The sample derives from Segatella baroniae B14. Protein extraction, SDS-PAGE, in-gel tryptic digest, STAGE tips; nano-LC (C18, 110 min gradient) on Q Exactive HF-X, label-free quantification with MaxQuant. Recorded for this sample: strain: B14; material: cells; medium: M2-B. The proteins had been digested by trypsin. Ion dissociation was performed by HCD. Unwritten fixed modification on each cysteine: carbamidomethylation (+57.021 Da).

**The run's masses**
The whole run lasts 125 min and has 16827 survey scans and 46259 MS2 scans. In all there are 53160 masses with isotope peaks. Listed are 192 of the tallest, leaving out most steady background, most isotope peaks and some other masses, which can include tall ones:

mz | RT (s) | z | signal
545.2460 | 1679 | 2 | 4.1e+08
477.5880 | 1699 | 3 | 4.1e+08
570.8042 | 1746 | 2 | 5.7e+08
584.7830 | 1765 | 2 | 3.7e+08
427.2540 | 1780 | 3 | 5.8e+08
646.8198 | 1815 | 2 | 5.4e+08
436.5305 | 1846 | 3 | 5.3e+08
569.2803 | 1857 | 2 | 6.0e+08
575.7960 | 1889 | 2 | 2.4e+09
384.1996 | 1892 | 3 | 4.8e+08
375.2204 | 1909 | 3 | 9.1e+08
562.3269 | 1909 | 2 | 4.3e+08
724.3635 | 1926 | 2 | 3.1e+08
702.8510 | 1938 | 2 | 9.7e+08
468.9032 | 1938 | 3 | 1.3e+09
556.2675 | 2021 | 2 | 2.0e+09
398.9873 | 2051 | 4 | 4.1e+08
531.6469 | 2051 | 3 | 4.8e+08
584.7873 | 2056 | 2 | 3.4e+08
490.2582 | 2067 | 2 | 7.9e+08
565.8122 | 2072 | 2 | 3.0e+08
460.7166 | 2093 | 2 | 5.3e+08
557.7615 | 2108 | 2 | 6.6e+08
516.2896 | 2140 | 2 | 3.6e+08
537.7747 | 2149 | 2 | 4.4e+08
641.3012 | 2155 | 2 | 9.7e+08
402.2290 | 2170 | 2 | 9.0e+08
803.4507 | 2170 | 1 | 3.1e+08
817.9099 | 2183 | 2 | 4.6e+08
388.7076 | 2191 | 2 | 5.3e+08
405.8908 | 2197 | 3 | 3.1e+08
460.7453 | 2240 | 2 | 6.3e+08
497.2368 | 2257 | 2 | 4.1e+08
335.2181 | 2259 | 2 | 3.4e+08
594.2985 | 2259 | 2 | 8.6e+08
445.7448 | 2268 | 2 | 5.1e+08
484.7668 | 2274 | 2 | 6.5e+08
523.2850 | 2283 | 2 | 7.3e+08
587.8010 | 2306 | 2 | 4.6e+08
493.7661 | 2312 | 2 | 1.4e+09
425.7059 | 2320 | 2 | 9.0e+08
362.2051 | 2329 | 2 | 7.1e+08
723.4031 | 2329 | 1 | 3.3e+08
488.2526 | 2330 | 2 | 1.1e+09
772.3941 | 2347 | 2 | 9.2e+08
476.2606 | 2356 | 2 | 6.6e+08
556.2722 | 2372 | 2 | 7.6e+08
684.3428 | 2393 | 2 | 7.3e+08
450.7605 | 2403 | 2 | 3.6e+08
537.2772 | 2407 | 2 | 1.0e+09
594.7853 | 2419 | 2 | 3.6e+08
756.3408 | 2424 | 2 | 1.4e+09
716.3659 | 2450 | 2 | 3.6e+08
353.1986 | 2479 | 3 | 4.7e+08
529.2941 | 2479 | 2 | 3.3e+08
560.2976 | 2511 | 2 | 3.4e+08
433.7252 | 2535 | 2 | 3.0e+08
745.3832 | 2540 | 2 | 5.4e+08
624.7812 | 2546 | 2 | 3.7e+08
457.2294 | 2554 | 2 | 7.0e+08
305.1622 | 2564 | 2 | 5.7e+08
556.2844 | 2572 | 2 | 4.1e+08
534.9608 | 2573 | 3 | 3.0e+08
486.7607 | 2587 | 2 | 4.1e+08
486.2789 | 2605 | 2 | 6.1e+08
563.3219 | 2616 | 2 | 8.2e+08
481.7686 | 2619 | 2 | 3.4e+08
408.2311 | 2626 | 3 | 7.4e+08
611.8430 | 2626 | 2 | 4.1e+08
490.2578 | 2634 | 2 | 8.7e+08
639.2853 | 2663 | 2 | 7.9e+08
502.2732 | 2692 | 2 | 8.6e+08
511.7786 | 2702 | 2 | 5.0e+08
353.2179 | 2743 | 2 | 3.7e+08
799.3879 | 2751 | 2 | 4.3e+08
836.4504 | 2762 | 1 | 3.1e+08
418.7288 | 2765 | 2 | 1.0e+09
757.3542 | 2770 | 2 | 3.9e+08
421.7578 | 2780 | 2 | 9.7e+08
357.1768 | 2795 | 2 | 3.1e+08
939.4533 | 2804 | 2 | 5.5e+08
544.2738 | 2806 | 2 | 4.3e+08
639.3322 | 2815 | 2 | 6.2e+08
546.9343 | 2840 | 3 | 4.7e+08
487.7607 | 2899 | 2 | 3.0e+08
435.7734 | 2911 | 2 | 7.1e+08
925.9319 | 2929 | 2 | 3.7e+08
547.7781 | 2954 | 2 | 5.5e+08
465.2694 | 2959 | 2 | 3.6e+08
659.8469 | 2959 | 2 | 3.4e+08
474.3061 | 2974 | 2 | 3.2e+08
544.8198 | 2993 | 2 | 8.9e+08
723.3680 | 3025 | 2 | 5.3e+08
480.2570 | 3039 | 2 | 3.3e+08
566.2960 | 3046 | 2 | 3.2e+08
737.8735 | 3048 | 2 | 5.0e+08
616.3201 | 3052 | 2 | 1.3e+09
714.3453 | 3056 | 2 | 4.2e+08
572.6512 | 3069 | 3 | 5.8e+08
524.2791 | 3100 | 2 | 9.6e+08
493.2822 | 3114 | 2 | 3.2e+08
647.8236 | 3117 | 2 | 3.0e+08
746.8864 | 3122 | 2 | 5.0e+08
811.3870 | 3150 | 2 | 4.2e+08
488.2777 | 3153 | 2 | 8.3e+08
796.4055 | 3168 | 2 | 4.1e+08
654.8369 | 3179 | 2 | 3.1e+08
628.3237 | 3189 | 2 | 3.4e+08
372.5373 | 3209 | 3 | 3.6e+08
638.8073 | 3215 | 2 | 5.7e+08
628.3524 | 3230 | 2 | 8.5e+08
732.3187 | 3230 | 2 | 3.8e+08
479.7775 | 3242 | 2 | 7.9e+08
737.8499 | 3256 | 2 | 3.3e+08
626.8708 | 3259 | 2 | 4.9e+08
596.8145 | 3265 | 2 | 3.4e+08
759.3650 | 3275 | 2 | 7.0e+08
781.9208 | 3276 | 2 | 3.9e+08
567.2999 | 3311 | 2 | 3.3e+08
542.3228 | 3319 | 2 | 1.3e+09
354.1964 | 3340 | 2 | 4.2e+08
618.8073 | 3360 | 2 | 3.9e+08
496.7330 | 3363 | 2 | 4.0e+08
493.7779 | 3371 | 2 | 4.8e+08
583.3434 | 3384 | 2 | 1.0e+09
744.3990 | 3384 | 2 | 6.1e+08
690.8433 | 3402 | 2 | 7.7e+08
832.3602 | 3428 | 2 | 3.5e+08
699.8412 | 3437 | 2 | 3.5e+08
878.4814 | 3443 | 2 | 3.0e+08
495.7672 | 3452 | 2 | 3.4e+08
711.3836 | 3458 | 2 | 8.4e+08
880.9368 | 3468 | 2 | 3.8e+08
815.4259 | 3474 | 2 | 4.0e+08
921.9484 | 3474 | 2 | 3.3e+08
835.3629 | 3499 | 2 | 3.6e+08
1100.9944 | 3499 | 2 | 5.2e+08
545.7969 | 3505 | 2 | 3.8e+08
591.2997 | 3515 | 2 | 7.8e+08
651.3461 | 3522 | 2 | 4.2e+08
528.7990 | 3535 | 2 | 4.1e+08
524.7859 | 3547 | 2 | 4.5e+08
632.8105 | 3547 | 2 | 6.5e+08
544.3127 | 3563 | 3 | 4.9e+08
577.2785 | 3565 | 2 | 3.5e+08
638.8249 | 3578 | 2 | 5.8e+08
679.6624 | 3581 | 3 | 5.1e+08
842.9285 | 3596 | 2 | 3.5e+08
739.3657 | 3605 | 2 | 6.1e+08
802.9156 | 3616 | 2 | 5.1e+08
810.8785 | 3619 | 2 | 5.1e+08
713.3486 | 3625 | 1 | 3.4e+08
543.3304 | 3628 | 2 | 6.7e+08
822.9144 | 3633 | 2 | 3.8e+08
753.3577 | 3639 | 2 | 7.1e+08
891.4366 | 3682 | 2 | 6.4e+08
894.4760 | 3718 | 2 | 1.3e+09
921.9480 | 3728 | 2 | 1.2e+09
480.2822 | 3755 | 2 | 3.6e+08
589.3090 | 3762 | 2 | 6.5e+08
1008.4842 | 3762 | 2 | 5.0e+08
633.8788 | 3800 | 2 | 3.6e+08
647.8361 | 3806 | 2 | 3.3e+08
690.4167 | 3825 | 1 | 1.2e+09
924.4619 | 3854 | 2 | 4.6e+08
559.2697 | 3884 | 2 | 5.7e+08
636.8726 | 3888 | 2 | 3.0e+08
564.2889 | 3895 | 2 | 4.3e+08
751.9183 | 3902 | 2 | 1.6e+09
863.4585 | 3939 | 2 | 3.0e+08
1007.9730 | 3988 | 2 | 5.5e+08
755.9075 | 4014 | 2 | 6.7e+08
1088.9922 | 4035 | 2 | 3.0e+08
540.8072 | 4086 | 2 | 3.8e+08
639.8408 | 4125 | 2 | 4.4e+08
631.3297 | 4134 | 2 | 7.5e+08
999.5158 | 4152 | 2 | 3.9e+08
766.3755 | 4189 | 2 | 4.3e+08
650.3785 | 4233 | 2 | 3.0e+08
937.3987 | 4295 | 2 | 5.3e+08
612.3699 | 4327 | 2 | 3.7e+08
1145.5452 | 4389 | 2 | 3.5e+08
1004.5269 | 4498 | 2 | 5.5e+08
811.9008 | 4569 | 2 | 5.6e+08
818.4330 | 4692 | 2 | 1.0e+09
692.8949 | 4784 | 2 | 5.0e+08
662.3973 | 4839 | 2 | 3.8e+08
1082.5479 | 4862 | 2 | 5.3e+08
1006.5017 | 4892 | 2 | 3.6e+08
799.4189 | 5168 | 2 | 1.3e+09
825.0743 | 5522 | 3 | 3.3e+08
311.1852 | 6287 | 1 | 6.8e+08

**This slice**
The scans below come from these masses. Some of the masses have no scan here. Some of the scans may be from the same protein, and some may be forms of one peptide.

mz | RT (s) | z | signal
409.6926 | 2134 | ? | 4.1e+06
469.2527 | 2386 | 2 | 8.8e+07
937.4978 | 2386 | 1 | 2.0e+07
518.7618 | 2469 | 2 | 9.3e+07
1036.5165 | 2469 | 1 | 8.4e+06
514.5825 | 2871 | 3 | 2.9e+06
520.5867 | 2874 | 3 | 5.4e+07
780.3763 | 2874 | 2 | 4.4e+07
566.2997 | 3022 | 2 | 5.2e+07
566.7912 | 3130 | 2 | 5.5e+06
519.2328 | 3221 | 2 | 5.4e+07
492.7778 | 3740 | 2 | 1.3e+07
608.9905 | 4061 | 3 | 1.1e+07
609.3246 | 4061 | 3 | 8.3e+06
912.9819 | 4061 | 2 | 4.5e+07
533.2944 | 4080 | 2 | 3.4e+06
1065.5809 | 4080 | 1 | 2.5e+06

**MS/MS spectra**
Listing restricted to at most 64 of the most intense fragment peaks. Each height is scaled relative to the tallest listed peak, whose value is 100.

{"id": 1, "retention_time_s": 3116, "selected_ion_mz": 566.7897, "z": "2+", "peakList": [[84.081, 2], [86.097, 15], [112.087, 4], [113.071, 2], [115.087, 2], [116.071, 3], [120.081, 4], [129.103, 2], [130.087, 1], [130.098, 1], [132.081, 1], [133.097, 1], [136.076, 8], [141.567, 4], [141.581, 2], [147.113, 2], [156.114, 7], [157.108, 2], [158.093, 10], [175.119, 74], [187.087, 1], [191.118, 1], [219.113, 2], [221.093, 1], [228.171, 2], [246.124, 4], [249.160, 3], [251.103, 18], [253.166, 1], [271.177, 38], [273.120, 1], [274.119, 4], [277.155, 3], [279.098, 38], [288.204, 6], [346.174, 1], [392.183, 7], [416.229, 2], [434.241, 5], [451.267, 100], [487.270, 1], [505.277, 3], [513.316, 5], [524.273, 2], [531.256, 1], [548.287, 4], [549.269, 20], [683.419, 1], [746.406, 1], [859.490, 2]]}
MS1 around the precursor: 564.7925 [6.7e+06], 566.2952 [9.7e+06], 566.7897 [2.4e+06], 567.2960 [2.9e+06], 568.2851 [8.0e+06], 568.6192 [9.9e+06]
Rank 1: YGNN[Deamidated]GLPQLR
Reliability: favoured
Not ruled out: YGN[Deamidated]NGLPQLR - outside chance
Peak assignments for the first candidate:
  175.119 y1+ +R
  288.204 y2+ +L
  513.316 y4+ +PQ
  683.419 y6+ +GL
  221.093 b2+ +YG
  157.108 y1-H2O+
  158.093 y1-NH3+
  271.177 y2-NH3+
  86.097 imm(L/I)
  112.087 imm(R-NH3)
  136.076 imm(Y)

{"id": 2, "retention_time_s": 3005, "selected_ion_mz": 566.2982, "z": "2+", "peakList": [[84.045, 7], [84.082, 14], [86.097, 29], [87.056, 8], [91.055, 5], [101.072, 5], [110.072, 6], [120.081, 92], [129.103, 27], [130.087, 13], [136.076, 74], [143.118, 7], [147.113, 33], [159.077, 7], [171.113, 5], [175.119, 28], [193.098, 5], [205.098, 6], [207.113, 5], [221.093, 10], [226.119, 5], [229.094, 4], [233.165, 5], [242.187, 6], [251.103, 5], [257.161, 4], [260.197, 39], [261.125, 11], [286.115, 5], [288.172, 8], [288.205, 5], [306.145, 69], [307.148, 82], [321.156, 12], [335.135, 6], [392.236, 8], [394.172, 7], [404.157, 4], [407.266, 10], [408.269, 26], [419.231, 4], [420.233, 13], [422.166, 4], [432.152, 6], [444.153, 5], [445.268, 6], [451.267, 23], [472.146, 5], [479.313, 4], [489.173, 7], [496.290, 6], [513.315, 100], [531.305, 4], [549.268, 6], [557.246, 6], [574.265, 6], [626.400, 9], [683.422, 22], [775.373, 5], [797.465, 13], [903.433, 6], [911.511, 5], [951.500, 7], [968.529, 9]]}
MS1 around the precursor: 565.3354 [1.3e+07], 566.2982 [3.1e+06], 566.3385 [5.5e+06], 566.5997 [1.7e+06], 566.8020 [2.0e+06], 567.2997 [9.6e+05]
Rank 1: YGNNGLPQLR
Reliability: secure
Not ruled out: none found
Peak assignments:
  175.119 y1+ +R
  288.205 y2+ +L
  513.315 y4+ +PQ
  626.400 y5+ +L
  683.422 y6+ +G
  797.465 y7+ +N
  911.511 y8+ +N
  968.529 y9+ +G
  221.093 b2+ +YG
  335.135 b3+ +N
  496.290 y4-NH3+
  951.500 y9-NH3+
  432.152 b4-NH3+
  489.173 b5-NH3+
  193.098 a2+
  286.115 GNN internal
  84.045 imm(Q-NH3)
  86.097 imm(L/I)
  87.056 imm(N)
  101.072 imm(Q)
  136.076 imm(Y)

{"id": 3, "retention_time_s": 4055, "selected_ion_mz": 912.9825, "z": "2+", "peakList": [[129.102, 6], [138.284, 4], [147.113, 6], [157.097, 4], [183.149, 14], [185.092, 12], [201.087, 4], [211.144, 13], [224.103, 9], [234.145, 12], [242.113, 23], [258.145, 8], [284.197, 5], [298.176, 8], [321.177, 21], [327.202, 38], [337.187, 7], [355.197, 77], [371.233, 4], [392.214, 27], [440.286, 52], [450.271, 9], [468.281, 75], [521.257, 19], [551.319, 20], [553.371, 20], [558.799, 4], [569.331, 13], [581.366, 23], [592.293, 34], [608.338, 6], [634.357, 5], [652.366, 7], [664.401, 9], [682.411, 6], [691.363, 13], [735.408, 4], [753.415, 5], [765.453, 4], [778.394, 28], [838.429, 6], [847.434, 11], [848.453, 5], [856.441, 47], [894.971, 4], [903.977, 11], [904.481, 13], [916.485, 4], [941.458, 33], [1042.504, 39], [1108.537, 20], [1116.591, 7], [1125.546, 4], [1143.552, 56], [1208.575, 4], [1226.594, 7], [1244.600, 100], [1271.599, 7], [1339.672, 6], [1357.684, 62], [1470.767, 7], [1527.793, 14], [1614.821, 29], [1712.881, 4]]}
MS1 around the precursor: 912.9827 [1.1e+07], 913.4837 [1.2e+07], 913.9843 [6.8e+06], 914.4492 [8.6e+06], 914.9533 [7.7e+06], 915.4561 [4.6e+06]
Rank 1: IPSGLLTTTYSVAEASSK
Reliability: secure
Not ruled out: none found
Peak assignments:
  147.113 y1+ +K
  234.145 y2+ +S
  321.177 y3+ +S
  392.214 y4+ +A
  521.257 y5+ +E
  592.293 y6+ +A
  691.363 y7+ +V
  778.394 y8+ +S
  941.458 y9+ +Y
  1042.504 y10+ +T
  1143.552 y11+ +T
  1244.600 y12+ +T
  1357.684 y13+ +L
  1470.767 y14+ +L
  1527.793 y15+ +G
  1614.821 y16+ +S
  856.441 y17++ +P
  211.144 b2+ +IP
  298.176 b3+ +S
  355.197 b4+ +G
  468.281 b5+ +L
  581.366 b6+ +L
  682.411 b7+ +T
  129.102 y1-H2O+
  1125.546 y11-H2O+
  1226.594 y12-H2O+
  1339.672 y13-H2O+
  847.434 y17-H2O++
  337.187 b4-H2O+
  450.271 b5-H2O+
  664.401 b7-H2O+
  765.453 b8-H2O+
  1116.591 b11-H2O+
  183.149 a2+
  327.202 a4+
  440.286 a5+
  553.371 a6+
  903.977 precursor-H2O++
  157.097 PS-CO internal
  185.092 PS internal
  201.087 AE internal
  224.103 PSG-H2O internal
  242.113 PSG internal
  258.145 SGL internal
  284.197 GLL internal
  569.331 PSGLLT internal
  904.481 precursor-H2O++ M+1

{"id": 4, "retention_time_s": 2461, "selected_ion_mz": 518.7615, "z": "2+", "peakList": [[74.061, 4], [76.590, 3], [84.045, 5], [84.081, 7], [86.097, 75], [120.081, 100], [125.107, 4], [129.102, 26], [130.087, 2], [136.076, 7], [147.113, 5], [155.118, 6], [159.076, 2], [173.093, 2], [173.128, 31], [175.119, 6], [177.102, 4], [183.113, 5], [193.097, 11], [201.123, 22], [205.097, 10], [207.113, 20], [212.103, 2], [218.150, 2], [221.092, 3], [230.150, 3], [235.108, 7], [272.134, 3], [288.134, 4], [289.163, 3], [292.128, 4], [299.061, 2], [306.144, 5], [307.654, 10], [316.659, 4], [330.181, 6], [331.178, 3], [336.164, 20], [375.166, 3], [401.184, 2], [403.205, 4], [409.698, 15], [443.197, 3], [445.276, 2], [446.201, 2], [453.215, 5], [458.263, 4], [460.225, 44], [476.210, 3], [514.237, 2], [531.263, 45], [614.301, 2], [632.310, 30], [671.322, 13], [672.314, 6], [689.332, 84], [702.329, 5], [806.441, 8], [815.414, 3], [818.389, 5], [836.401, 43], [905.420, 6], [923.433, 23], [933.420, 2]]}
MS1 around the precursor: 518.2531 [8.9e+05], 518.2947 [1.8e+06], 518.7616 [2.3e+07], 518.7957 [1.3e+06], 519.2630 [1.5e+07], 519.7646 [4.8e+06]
Rank 1: LSFGTAGNNR
Reliability: secure
Not ruled out: none found
Peak assignments:
  175.119 y1+ +R
  289.163 y2+ +N
  403.205 y3+ +N
  460.225 y4+ +G
  531.263 y5+ +A
  632.310 y6+ +T
  316.659 y6++
  689.332 y7+ +G
  836.401 y8+ +F
  923.433 y9+ +S
  201.123 b2+ +LS
  272.134 y2-NH3+
  443.197 y4-NH3+
  514.237 y5-NH3+
  614.301 y6-H2O+
  307.654 y6-H2O++
  671.322 y7-H2O+
  336.164 y7-H2O++
  818.389 y8-H2O+
  409.698 y8-H2O++
  905.420 y9-H2O+
  453.215 y9-H2O++
  183.113 b2-H2O+
  330.181 b3-H2O+
  173.128 a2+
  159.076 GT internal
  173.093 TA internal
  177.102 FG-CO internal
  205.097 FG internal
  207.113 SF-CO internal
  235.108 SF internal
  288.134 FGT-H2O internal
  292.128 SFG internal
  306.144 FGT internal
  74.061 imm(T)
  86.097 imm(L/I)
  120.081 imm(F)

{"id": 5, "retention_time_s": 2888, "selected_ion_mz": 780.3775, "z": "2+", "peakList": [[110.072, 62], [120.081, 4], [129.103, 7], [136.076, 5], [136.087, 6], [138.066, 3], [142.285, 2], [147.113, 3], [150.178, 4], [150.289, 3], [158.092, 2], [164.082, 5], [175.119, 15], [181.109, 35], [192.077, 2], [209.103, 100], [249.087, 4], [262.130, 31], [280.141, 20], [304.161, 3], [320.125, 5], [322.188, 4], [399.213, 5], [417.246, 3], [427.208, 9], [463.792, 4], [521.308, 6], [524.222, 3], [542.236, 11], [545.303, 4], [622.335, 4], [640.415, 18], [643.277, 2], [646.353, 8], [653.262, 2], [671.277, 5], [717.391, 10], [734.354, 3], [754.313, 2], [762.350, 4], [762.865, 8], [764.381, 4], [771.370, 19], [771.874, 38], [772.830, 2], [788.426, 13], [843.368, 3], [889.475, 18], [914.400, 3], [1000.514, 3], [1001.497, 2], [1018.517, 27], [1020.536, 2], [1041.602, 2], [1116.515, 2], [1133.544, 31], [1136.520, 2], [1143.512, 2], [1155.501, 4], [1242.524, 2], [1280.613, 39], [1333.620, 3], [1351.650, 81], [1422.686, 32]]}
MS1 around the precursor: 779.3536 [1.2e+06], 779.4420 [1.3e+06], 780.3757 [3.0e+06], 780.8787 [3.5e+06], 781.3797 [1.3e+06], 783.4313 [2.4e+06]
Rank 1: HAAFDETAATQLER
Reliability: secure
Not ruled out: none found
Peak assignments:
  175.119 y1+ +R
  304.161 y2+ +E
  417.246 y3+ +L
  545.303 y4+ +Q
  646.353 y5+ +T
  717.391 y6+ +A
  788.426 y7+ +A
  889.475 y8+ +T
  1018.517 y9+ +E
  1133.544 y10+ +D
  1280.613 y11+ +F
  1351.650 y12+ +A
  1422.686 y13+ +A
  209.103 b2+ +HA
  280.141 b3+ +A
  427.208 b4+ +F
  542.236 b5+ +D
  671.277 b6+ +E
  843.368 b8+ +TA
  914.400 b9+ +A
  1143.512 b11+ +TQ
  158.092 y1-NH3+
  1000.514 y9-H2O+
  1001.497 y9-NH3+
  1116.515 y10-NH3+
  262.130 b3-H2O+
  524.222 b5-H2O+
  653.262 b6-H2O+
  754.313 b7-H2O+
  181.109 a2+
  399.213 a4+
  771.370 precursor-H2O++
  110.072 imm(H)
  120.081 imm(F)

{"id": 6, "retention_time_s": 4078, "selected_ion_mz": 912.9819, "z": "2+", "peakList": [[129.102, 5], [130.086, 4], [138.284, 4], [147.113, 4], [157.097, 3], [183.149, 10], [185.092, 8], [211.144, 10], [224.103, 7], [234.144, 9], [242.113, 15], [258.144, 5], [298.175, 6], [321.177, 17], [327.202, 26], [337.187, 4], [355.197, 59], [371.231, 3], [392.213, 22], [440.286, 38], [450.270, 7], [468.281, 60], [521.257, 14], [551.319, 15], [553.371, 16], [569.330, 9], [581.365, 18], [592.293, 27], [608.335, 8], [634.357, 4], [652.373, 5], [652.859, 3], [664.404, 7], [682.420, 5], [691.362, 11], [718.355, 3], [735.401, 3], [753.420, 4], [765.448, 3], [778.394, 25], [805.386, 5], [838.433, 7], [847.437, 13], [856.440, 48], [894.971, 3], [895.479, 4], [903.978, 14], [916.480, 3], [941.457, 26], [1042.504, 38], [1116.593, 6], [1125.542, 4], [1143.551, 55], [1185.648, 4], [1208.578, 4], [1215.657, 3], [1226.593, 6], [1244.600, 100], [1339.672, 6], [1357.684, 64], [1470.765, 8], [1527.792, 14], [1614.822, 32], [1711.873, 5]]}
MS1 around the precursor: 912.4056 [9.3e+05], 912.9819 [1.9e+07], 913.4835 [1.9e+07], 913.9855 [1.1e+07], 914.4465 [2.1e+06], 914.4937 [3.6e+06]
Same precursor as scan 3 and at about the same time. Shared peaks include scan 3's y10+, y11+, y12+, y13+, y14+, y15+, y16+ and y17++.
Rank 1: IPSGLLTTTYSVAEASSK
Reliability: secure
Not ruled out: none found
Peak assignments:
  147.113 y1+ +K
  234.144 y2+ +S
  321.177 y3+ +S
  392.213 y4+ +A
  521.257 y5+ +E
  592.293 y6+ +A
  691.362 y7+ +V
  778.394 y8+ +S
  941.457 y9+ +Y
  1042.504 y10+ +T
  1143.551 y11+ +T
  1244.600 y12+ +T
  1357.684 y13+ +L
  1470.765 y14+ +L
  1527.792 y15+ +G
  1614.822 y16+ +S
  1711.873 y17+ +P
  856.440 y17++
  211.144 b2+ +IP
  298.175 b3+ +S
  355.197 b4+ +G
  468.281 b5+ +L
  581.365 b6+ +L
  129.102 y1-H2O+
  130.086 y1-NH3+
  1125.542 y11-H2O+
  1226.593 y12-H2O+
  1339.672 y13-H2O+
  847.437 y17-H2O++
  337.187 b4-H2O+
  450.270 b5-H2O+
  664.404 b7-H2O+
  765.448 b8-H2O+
  1116.593 b11-H2O+
  1215.657 b12-H2O+
  183.149 a2+
  327.202 a4+
  440.286 a5+
  553.371 a6+
  903.978 precursor-H2O++
  157.097 PS-CO internal
  185.092 PS internal
  224.103 PSG-H2O internal
  242.113 PSG internal
  258.144 SGL internal
  371.231 SGLL internal
  569.330 PSGLLT internal

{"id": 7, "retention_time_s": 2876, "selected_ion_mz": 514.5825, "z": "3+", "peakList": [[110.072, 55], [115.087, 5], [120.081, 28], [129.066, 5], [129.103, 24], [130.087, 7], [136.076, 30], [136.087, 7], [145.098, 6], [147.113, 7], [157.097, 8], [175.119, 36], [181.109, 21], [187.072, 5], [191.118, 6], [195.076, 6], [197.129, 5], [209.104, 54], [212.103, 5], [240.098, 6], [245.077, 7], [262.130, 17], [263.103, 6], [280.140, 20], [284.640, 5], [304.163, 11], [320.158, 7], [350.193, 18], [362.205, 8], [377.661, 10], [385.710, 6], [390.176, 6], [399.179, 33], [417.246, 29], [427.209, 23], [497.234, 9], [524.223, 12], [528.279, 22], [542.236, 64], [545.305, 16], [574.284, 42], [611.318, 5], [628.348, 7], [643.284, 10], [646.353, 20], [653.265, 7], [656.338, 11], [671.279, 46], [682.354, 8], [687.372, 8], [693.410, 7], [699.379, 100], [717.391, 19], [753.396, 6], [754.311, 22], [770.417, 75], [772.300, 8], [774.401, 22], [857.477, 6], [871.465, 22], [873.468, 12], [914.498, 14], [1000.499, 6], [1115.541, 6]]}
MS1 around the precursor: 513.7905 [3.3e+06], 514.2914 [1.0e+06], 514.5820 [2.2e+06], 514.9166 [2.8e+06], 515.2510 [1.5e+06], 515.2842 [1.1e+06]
Rank 1: unidentified

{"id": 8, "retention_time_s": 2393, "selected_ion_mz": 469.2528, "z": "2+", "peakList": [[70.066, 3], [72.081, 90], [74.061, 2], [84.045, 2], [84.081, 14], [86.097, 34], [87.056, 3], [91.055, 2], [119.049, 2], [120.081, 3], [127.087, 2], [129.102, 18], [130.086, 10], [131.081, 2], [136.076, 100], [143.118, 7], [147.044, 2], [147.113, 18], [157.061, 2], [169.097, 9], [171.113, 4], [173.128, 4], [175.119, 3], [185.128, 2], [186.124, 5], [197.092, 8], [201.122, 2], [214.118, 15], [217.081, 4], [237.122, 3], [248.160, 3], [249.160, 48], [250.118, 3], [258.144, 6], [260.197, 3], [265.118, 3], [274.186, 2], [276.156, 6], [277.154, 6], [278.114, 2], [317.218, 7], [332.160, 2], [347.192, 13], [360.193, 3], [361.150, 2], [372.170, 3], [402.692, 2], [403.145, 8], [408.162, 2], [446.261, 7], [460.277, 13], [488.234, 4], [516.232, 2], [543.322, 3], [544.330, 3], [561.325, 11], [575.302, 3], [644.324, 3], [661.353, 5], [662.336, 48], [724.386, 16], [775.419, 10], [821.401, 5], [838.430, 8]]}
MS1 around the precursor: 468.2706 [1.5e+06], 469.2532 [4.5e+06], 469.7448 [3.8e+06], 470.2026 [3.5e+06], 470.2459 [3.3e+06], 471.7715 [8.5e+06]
Rank 1: VNYTLAEK
Reliability: secure
Not ruled out: none found
Peak assignments:
  147.113 y1+ +K
  276.156 y2+ +E
  347.192 y3+ +A
  460.277 y4+ +L
  561.325 y5+ +T
  724.386 y6+ +Y
  838.430 y7+ +N
  214.118 b2+ +VN
  129.102 y1-H2O+
  130.086 y1-NH3+
  258.144 y2-H2O+
  821.401 y7-NH3+
  197.092 b2-NH3+
  186.124 a2+
  185.128 LA internal
  237.122 YT-CO internal
  250.118 NY-CO internal
  265.118 YT internal
  278.114 NY internal
  72.081 imm(V)
  74.061 imm(T)
  84.045 imm(E-H2O)
  84.081 imm(K-NH3)
  86.097 imm(L/I)
  87.056 imm(N)
  136.076 imm(Y)

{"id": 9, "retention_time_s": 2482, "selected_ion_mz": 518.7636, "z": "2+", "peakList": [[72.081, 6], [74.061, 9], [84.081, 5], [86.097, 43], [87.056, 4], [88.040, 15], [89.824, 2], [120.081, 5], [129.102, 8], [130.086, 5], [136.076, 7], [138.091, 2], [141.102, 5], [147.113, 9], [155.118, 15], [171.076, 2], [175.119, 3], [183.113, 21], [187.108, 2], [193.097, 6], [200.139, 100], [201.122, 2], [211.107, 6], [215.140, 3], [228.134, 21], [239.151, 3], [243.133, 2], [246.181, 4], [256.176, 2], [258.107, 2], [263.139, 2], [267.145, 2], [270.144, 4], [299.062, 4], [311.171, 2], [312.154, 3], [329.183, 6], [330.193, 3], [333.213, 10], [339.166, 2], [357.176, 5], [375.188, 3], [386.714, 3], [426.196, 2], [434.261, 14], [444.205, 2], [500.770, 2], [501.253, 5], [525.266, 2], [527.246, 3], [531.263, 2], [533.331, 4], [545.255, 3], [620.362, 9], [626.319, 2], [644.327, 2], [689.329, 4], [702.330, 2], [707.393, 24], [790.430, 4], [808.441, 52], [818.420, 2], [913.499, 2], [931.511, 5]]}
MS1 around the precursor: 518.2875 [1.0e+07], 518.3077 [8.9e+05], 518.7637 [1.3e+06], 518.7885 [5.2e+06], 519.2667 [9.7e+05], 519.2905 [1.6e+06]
The same precursor as scan 4 and at about the same time. Recurring here: that scan's b2+, y1+, y5+ and y7+.
Rank 1: LSFGTAGNNR
Reliability: probable
Not ruled out: none found
Peak assignments:
  175.119 y1+ +R
  531.263 y5+
  689.329 y7+ +GT
  201.122 b2+ +LS
  183.113 b2-H2O+
  74.061 imm(T)
  86.097 imm(L/I)
  87.056 imm(N)
  120.081 imm(F)
Another precursor seems to contribute: NLTSSVTSVK, charge 2, m/z 518.29; its peaks: y1+ 147.113, b2+ 228.134, y2+ 246.181, b3+ 329.183, y3+ 333.213, y4+ 434.261, y5+ 533.331, y6+ 620.362, y7+ 707.393, y8+ 808.441

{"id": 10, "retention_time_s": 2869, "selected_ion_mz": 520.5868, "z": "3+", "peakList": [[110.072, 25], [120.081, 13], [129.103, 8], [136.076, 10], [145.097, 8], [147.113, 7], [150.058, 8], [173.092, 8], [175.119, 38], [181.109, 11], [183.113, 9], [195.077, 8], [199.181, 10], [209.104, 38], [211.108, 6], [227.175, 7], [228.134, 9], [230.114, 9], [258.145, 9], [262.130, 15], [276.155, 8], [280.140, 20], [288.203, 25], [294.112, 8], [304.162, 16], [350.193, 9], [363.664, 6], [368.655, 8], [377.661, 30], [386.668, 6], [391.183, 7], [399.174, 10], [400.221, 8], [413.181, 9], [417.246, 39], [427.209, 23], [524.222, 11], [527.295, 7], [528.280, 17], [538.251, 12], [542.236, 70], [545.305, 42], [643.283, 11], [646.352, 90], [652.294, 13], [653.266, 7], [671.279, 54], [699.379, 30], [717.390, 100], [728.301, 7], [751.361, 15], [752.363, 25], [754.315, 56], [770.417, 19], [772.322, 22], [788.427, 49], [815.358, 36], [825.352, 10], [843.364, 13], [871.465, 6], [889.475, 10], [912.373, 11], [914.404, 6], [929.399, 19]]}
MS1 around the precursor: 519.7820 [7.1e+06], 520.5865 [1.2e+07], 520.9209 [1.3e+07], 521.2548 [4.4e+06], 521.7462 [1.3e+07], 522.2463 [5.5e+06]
The same neutral mass as scan 5, at another charge and at about the same time. Shared peaks include that scan's y1+, y2+, y3+, y4+, y5+, y6+, y7+ and y8+.
Rank 1: HAAFDETAATQLER
Reliability: secure
Not ruled out: none found
Peak assignments:
  175.119 y1+ +R
  304.162 y2+ +E
  417.246 y3+ +L
  545.305 y4+ +Q
  646.352 y5+ +T
  717.390 y6+ +A
  788.427 y7+ +A
  889.475 y8+ +T
  209.104 b2+ +HA
  280.140 b3+ +A
  427.209 b4+ +F
  542.236 b5+ +D
  671.279 b6+ +E
  772.322 b7+ +T
  386.668 b7++
  843.364 b8+ +A
  914.404 b9+ +A
  400.221 y3-NH3+
  527.295 y4-H2O+
  528.280 y4-NH3+
  699.379 y6-H2O+
  350.193 y6-H2O++
  770.417 y7-H2O+
  871.465 y8-H2O+
  262.130 b3-H2O+
  524.222 b5-H2O+
  653.266 b6-H2O+
  754.315 b7-H2O+
  377.661 b7-H2O++
  825.352 b8-H2O+
  413.181 b8-H2O++
  181.109 a2+
  643.283 a6+
  145.097 TA-CO internal
  173.092 TA internal
  230.114 TQ internal
  110.072 imm(H)
  120.081 imm(F)

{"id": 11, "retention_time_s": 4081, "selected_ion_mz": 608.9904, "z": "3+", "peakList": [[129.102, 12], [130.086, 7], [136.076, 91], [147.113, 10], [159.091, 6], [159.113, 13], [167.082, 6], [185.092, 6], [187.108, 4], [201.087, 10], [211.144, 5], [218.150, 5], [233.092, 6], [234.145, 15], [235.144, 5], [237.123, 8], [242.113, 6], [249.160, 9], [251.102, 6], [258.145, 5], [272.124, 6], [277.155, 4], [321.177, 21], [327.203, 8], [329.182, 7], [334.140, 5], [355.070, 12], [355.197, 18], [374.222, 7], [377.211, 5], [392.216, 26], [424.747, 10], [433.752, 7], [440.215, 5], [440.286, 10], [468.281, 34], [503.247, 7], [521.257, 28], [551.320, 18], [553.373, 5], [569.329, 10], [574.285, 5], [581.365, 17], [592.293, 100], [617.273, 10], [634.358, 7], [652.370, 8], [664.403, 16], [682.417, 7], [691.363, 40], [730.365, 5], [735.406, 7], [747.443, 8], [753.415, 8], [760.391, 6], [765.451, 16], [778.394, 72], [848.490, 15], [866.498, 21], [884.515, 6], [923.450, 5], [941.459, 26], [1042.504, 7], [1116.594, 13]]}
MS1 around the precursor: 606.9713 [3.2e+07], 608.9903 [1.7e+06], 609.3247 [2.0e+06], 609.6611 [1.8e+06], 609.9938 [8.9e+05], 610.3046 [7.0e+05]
The same neutral mass as scan 6, at another charge and at about the same time. Shared peaks include scan 6's y3+, y4+, y5+, y6+, y7+, y8+, y9+ and y10+.
Rank 1: IPSGLLTTTYSVAEASSK
Reliability: secure
Not ruled out: none found
Peak assignments:
  147.113 y1+ +K
  234.145 y2+ +S
  321.177 y3+ +S
  392.216 y4+ +A
  521.257 y5+ +E
  592.293 y6+ +A
  691.363 y7+ +V
  778.394 y8+ +S
  941.459 y9+ +Y
  1042.504 y10+ +T
  211.144 b2+ +IP
  355.197 b4+ +SG
  468.281 b5+ +L
  581.365 b6+ +L
  682.417 b7+ +T
  884.515 b9+ +TT
  129.102 y1-H2O+
  130.086 y1-NH3+
  503.247 y5-H2O+
  574.285 y6-H2O+
  923.450 y9-H2O+
  664.403 b7-H2O+
  765.451 b8-H2O+
  866.498 b9-H2O+
  1116.594 b11-H2O+
  327.203 a4+
  440.286 a5+
  553.373 a6+
  159.113 SV-CO internal
  167.082 PS-H2O internal
  185.092 PS internal
  187.108 SV internal
  201.087 AE internal
  233.092 YS-H2O internal
  242.113 PSG internal
  251.102 YS internal
  258.145 SGL internal
  272.124 AEA internal
  569.329 PSGLLT internal
  136.076 imm(Y)

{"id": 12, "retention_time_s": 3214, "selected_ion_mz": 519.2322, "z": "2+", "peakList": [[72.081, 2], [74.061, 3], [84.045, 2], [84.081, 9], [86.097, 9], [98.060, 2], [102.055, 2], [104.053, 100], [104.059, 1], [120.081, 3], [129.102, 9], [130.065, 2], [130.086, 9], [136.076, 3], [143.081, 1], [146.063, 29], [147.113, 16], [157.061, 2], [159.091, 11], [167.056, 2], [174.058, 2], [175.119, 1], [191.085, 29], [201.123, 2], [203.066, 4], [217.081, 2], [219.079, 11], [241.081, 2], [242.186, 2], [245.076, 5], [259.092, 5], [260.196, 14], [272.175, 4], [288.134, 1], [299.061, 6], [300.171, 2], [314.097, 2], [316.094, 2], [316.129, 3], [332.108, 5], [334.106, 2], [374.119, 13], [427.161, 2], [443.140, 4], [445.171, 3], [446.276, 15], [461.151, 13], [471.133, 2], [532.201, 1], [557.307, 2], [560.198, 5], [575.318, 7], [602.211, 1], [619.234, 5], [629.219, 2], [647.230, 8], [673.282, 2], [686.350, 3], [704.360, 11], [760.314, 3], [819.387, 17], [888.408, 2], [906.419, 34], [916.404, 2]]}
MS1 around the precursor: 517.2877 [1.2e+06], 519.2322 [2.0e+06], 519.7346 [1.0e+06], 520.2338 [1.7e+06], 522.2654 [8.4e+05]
Rank 1: MSDEEWLK
Reliability: secure
Not ruled out: none found
Peak assignments:
  147.113 y1+ +K
  260.196 y2+ +L
  446.276 y3+ +W
  575.318 y4+ +E
  704.360 y5+ +E
  819.387 y6+ +D
  906.419 y7+ +S
  219.079 b2+ +MS
  334.106 b3+ +D
  129.102 y1-H2O+
  130.086 y1-NH3+
  242.186 y2-H2O+
  557.307 y4-H2O+
  686.350 y5-H2O+
  888.408 y7-H2O+
  316.094 b3-H2O+
  191.085 a2+
  203.066 SD internal
  217.081 DE-CO internal
  241.081 EE-H2O internal
  245.076 DE internal
  259.092 EE internal
  272.175 WL-CO internal
  288.134 EW-CO internal
  300.171 WL internal
  314.097 SDE-H2O internal
  316.129 EW internal
  332.108 SDE internal
  374.119 DEE internal
  427.161 EEW-H2O internal
  445.171 EEW internal
  461.151 SDEE internal
  560.198 DEEW internal
  84.045 imm(E-H2O)
  84.081 imm(K-NH3)
  86.097 imm(L/I)
  102.055 imm(E)
  104.053 imm(M)
  159.091 imm(W)

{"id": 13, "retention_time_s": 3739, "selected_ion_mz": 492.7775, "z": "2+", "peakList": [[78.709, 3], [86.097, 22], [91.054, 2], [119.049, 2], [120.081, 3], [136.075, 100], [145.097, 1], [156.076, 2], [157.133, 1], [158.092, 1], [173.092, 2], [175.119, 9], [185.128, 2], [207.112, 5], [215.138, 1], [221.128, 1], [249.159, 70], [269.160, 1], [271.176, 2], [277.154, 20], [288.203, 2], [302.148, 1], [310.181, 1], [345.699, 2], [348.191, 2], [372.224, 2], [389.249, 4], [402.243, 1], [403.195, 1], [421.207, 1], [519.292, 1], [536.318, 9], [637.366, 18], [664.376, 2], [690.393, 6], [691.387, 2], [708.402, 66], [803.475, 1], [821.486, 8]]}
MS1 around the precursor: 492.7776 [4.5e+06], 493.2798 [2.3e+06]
Rank 1: YLATFTLR
Reliability: secure
Not ruled out: none found
Peak assignments:
  175.119 y1+ +R
  288.203 y2+ +L
  389.249 y3+ +T
  536.318 y4+ +F
  637.366 y5+ +T
  708.402 y6+ +A
  821.486 y7+ +L
  277.154 b2+ +YL
  348.191 b3+ +A
  158.092 y1-NH3+
  271.176 y2-NH3+
  372.224 y3-NH3+
  519.292 y4-NH3+
  310.181 y5-H2O++
  690.393 y6-H2O+
  345.699 y6-H2O++
  803.475 y7-H2O+
  402.243 y7-H2O++
  249.159 a2+
  145.097 AT-CO internal
  157.133 LA-CO internal
  173.092 AT internal
  185.128 LA internal
  215.138 TL internal
  421.207 ATFT internal
  86.097 imm(L/I)
  120.081 imm(F)
  136.075 imm(Y)

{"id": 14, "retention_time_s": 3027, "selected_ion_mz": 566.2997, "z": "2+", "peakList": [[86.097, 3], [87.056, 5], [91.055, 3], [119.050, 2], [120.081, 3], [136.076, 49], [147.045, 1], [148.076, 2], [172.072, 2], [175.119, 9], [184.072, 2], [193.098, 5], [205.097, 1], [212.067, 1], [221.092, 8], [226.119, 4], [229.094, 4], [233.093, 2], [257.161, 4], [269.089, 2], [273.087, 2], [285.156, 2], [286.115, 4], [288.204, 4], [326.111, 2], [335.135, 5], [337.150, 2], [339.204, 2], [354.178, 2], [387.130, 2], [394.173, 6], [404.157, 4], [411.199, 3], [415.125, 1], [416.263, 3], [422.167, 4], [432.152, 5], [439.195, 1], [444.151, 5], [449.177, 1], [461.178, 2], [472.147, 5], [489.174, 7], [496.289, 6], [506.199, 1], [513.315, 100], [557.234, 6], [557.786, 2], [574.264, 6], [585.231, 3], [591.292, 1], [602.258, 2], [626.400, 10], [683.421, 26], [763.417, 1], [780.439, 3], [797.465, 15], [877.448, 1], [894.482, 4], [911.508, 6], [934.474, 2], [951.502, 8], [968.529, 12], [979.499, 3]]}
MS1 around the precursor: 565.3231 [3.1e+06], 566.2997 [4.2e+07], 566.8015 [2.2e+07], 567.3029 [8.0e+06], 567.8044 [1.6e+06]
The same precursor as scan 2 and at about the same time. The peaks in common include that scan's y1+, y2+, y4+, y5+, y6+, y7+, y8+ and y9+.
Rank 1: YGNNGLPQLR
Reliability: secure
Not ruled out: none found
Peak assignments:
  175.119 y1+ +R
  288.204 y2+ +L
  416.263 y3+ +Q
  513.315 y4+ +P
  626.400 y5+ +L
  683.421 y6+ +G
  797.465 y7+ +N
  911.508 y8+ +N
  968.529 y9+ +G
  221.092 b2+ +YG
  335.135 b3+ +N
  449.177 b4+ +N
  506.199 b5+ +G
  496.289 y4-NH3+
  780.439 y7-NH3+
  894.482 y8-NH3+
  951.502 y9-NH3+
  432.152 b4-NH3+
  489.174 b5-NH3+
  602.258 b6-NH3+
  193.098 a2+
  557.786 precursor-NH3++
  172.072 GN internal
  226.119 PQ internal
  229.094 NN internal
  285.156 NGL internal
  286.115 GNN internal
  339.204 LPQ internal
  86.097 imm(L/I)
  87.056 imm(N)
  136.076 imm(Y)

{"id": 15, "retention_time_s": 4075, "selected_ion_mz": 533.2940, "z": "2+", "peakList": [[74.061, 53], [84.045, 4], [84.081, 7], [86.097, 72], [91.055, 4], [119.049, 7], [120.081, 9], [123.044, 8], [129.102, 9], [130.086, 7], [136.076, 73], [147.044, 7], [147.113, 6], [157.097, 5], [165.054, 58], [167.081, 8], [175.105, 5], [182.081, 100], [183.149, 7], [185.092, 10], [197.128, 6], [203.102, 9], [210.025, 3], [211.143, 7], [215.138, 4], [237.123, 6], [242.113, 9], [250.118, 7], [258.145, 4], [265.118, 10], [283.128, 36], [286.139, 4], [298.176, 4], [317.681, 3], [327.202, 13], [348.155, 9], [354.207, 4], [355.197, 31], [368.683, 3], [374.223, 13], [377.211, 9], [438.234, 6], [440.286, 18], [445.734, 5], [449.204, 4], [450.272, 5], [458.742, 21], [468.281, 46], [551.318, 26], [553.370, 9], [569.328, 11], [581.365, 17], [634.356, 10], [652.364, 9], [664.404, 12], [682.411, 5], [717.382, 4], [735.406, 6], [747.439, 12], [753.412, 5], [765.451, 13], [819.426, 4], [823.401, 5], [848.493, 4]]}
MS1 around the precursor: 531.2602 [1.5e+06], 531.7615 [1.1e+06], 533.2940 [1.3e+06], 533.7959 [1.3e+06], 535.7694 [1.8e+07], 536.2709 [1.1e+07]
Relative to scan 6, this peptide measures about 759.38 Da lighter. Shared peaks include that scan's b2+, b3+, b4+, b5+ and b6+. Moved by the same mass: scan 6's y9+ to 182.081 (y1+ here), y10+ to 283.128 (y2+ here).
Rank 1: IPSGLLTTTY
Reliability: secure
Not ruled out: none found
Peak assignments:
  182.081 y1+ +Y
  283.128 y2+ +T
  211.143 b2+ +IP
  298.176 b3+ +S
  355.197 b4+ +G
  468.281 b5+ +L
  581.365 b6+ +L
  682.411 b7+ +T
  265.118 y2-H2O+
  450.272 b5-H2O+
  664.404 b7-H2O+
  765.451 b8-H2O+
  183.149 a2+
  327.202 a4+
  440.286 a5+
  553.370 a6+
  157.097 PS-CO internal
  167.081 PS-H2O internal
  185.092 PS internal
  197.128 LT-H2O internal
  203.102 TT internal
  215.138 LT internal
  242.113 PSG internal
  258.145 SGL internal
  569.328 PSGLLT internal
  74.061 imm(T)
  86.097 imm(L/I)
  136.076 imm(Y)

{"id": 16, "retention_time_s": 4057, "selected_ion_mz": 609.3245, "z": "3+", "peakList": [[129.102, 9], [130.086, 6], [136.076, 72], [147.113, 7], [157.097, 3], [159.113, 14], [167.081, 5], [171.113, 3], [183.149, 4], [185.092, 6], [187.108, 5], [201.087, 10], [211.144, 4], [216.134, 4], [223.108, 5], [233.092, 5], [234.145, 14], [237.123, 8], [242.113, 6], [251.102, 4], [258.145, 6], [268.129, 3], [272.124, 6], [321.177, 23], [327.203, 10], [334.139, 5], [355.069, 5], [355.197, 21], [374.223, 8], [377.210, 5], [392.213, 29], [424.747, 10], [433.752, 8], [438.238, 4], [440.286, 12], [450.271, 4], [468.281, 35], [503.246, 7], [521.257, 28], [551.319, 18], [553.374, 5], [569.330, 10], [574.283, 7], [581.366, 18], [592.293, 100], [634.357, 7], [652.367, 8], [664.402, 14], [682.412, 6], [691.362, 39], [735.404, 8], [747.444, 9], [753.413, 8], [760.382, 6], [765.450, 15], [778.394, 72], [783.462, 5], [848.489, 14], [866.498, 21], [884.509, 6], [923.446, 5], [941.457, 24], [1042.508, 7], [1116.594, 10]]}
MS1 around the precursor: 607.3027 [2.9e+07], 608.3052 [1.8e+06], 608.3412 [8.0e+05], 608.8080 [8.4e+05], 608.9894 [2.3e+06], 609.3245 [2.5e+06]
Rank 1: IPSGLLTTTYSVAEASSK isolated at M+1
Reliability: secure
Not ruled out: none found
Peak assignments:
  147.113 y1+ +K
  234.145 y2+ +S
  321.177 y3+ +S
  392.213 y4+ +A
  521.257 y5+ +E
  592.293 y6+ +A
  691.362 y7+ +V
  778.394 y8+ +S
  941.457 y9+ +Y
  1042.508 y10+ +T
  211.144 b2+ +IP
  355.197 b4+ +SG
  468.281 b5+ +L
  581.366 b6+ +L
  682.412 b7+ +T
  783.462 b8+ +T
  884.509 b9+ +T
  129.102 y1-H2O+
  130.086 y1-NH3+
  216.134 y2-H2O+
  503.246 y5-H2O+
  574.283 y6-H2O+
  760.382 y8-H2O+
  923.446 y9-H2O+
  450.271 b5-H2O+
  664.402 b7-H2O+
  765.450 b8-H2O+
  866.498 b9-H2O+
  1116.594 b11-H2O+
  183.149 a2+
  327.203 a4+
  440.286 a5+
  553.374 a6+
  157.097 PS-CO internal
  159.113 SV-CO internal
  167.081 PS-H2O internal
  171.113 GL internal
  185.092 PS internal
  187.108 SV internal
  201.087 AE internal
  223.108 YS-CO internal
  233.092 YS-H2O internal
  242.113 PSG internal
  251.102 YS internal
  258.145 SGL internal
  272.124 AEA internal
  569.330 PSGLLT internal
  136.076 imm(Y)

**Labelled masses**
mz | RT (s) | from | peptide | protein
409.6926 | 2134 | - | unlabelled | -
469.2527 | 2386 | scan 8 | VNYTLAEK | Outer membrane protein (D8DZK0)
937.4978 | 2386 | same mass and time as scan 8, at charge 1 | VNYTLAEK | Outer membrane protein (D8DZK0)
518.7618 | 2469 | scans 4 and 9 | LSFGTAGNNR | Outer membrane protein (D8DZK0)
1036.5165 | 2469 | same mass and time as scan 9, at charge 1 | LSFGTAGNNR | Outer membrane protein (D8DZK0)
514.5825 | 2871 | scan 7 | unlabelled | -
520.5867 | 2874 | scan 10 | HAAFDETAATQLER | Outer membrane protein (D8DZK0)
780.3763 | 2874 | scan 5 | HAAFDETAATQLER | Outer membrane protein (D8DZK0)
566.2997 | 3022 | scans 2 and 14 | YGNNGLPQLR | Outer membrane protein (D8DZK0)
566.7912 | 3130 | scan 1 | YGNN[Deamidated]GLPQLR (site uncertain) | Outer membrane protein (D8DZK0)
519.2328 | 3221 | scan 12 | MSDEEWLK | Outer membrane protein (D8DZK0)
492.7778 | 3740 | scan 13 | YLATFTLR | Outer membrane protein (D8DZK0)
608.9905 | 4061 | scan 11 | IPSGLLTTTYSVAEASSK | Outer membrane protein (D8DZK0)
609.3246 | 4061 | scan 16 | IPSGLLTTTYSVAEASSK isolated at M+1 | Outer membrane protein (D8DZK0)
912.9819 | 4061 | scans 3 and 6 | IPSGLLTTTYSVAEASSK | Outer membrane protein (D8DZK0)
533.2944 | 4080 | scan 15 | IPSGLLTTTY | Outer membrane protein (D8DZK0)
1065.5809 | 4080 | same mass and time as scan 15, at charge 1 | IPSGLLTTTY | Outer membrane protein (D8DZK0)

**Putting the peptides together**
- Scans 1, 2, 3, 4, 5, 6, 8, 9, 10, 11, 12, 13, 14, 15 and 16: 8 peptides of Outer membrane protein (PBR_0606, D8DZK0, Segatella baroniae). These scans cover residues 458-467, 557-572, 597-604 and 616-657 of its 1066 residues.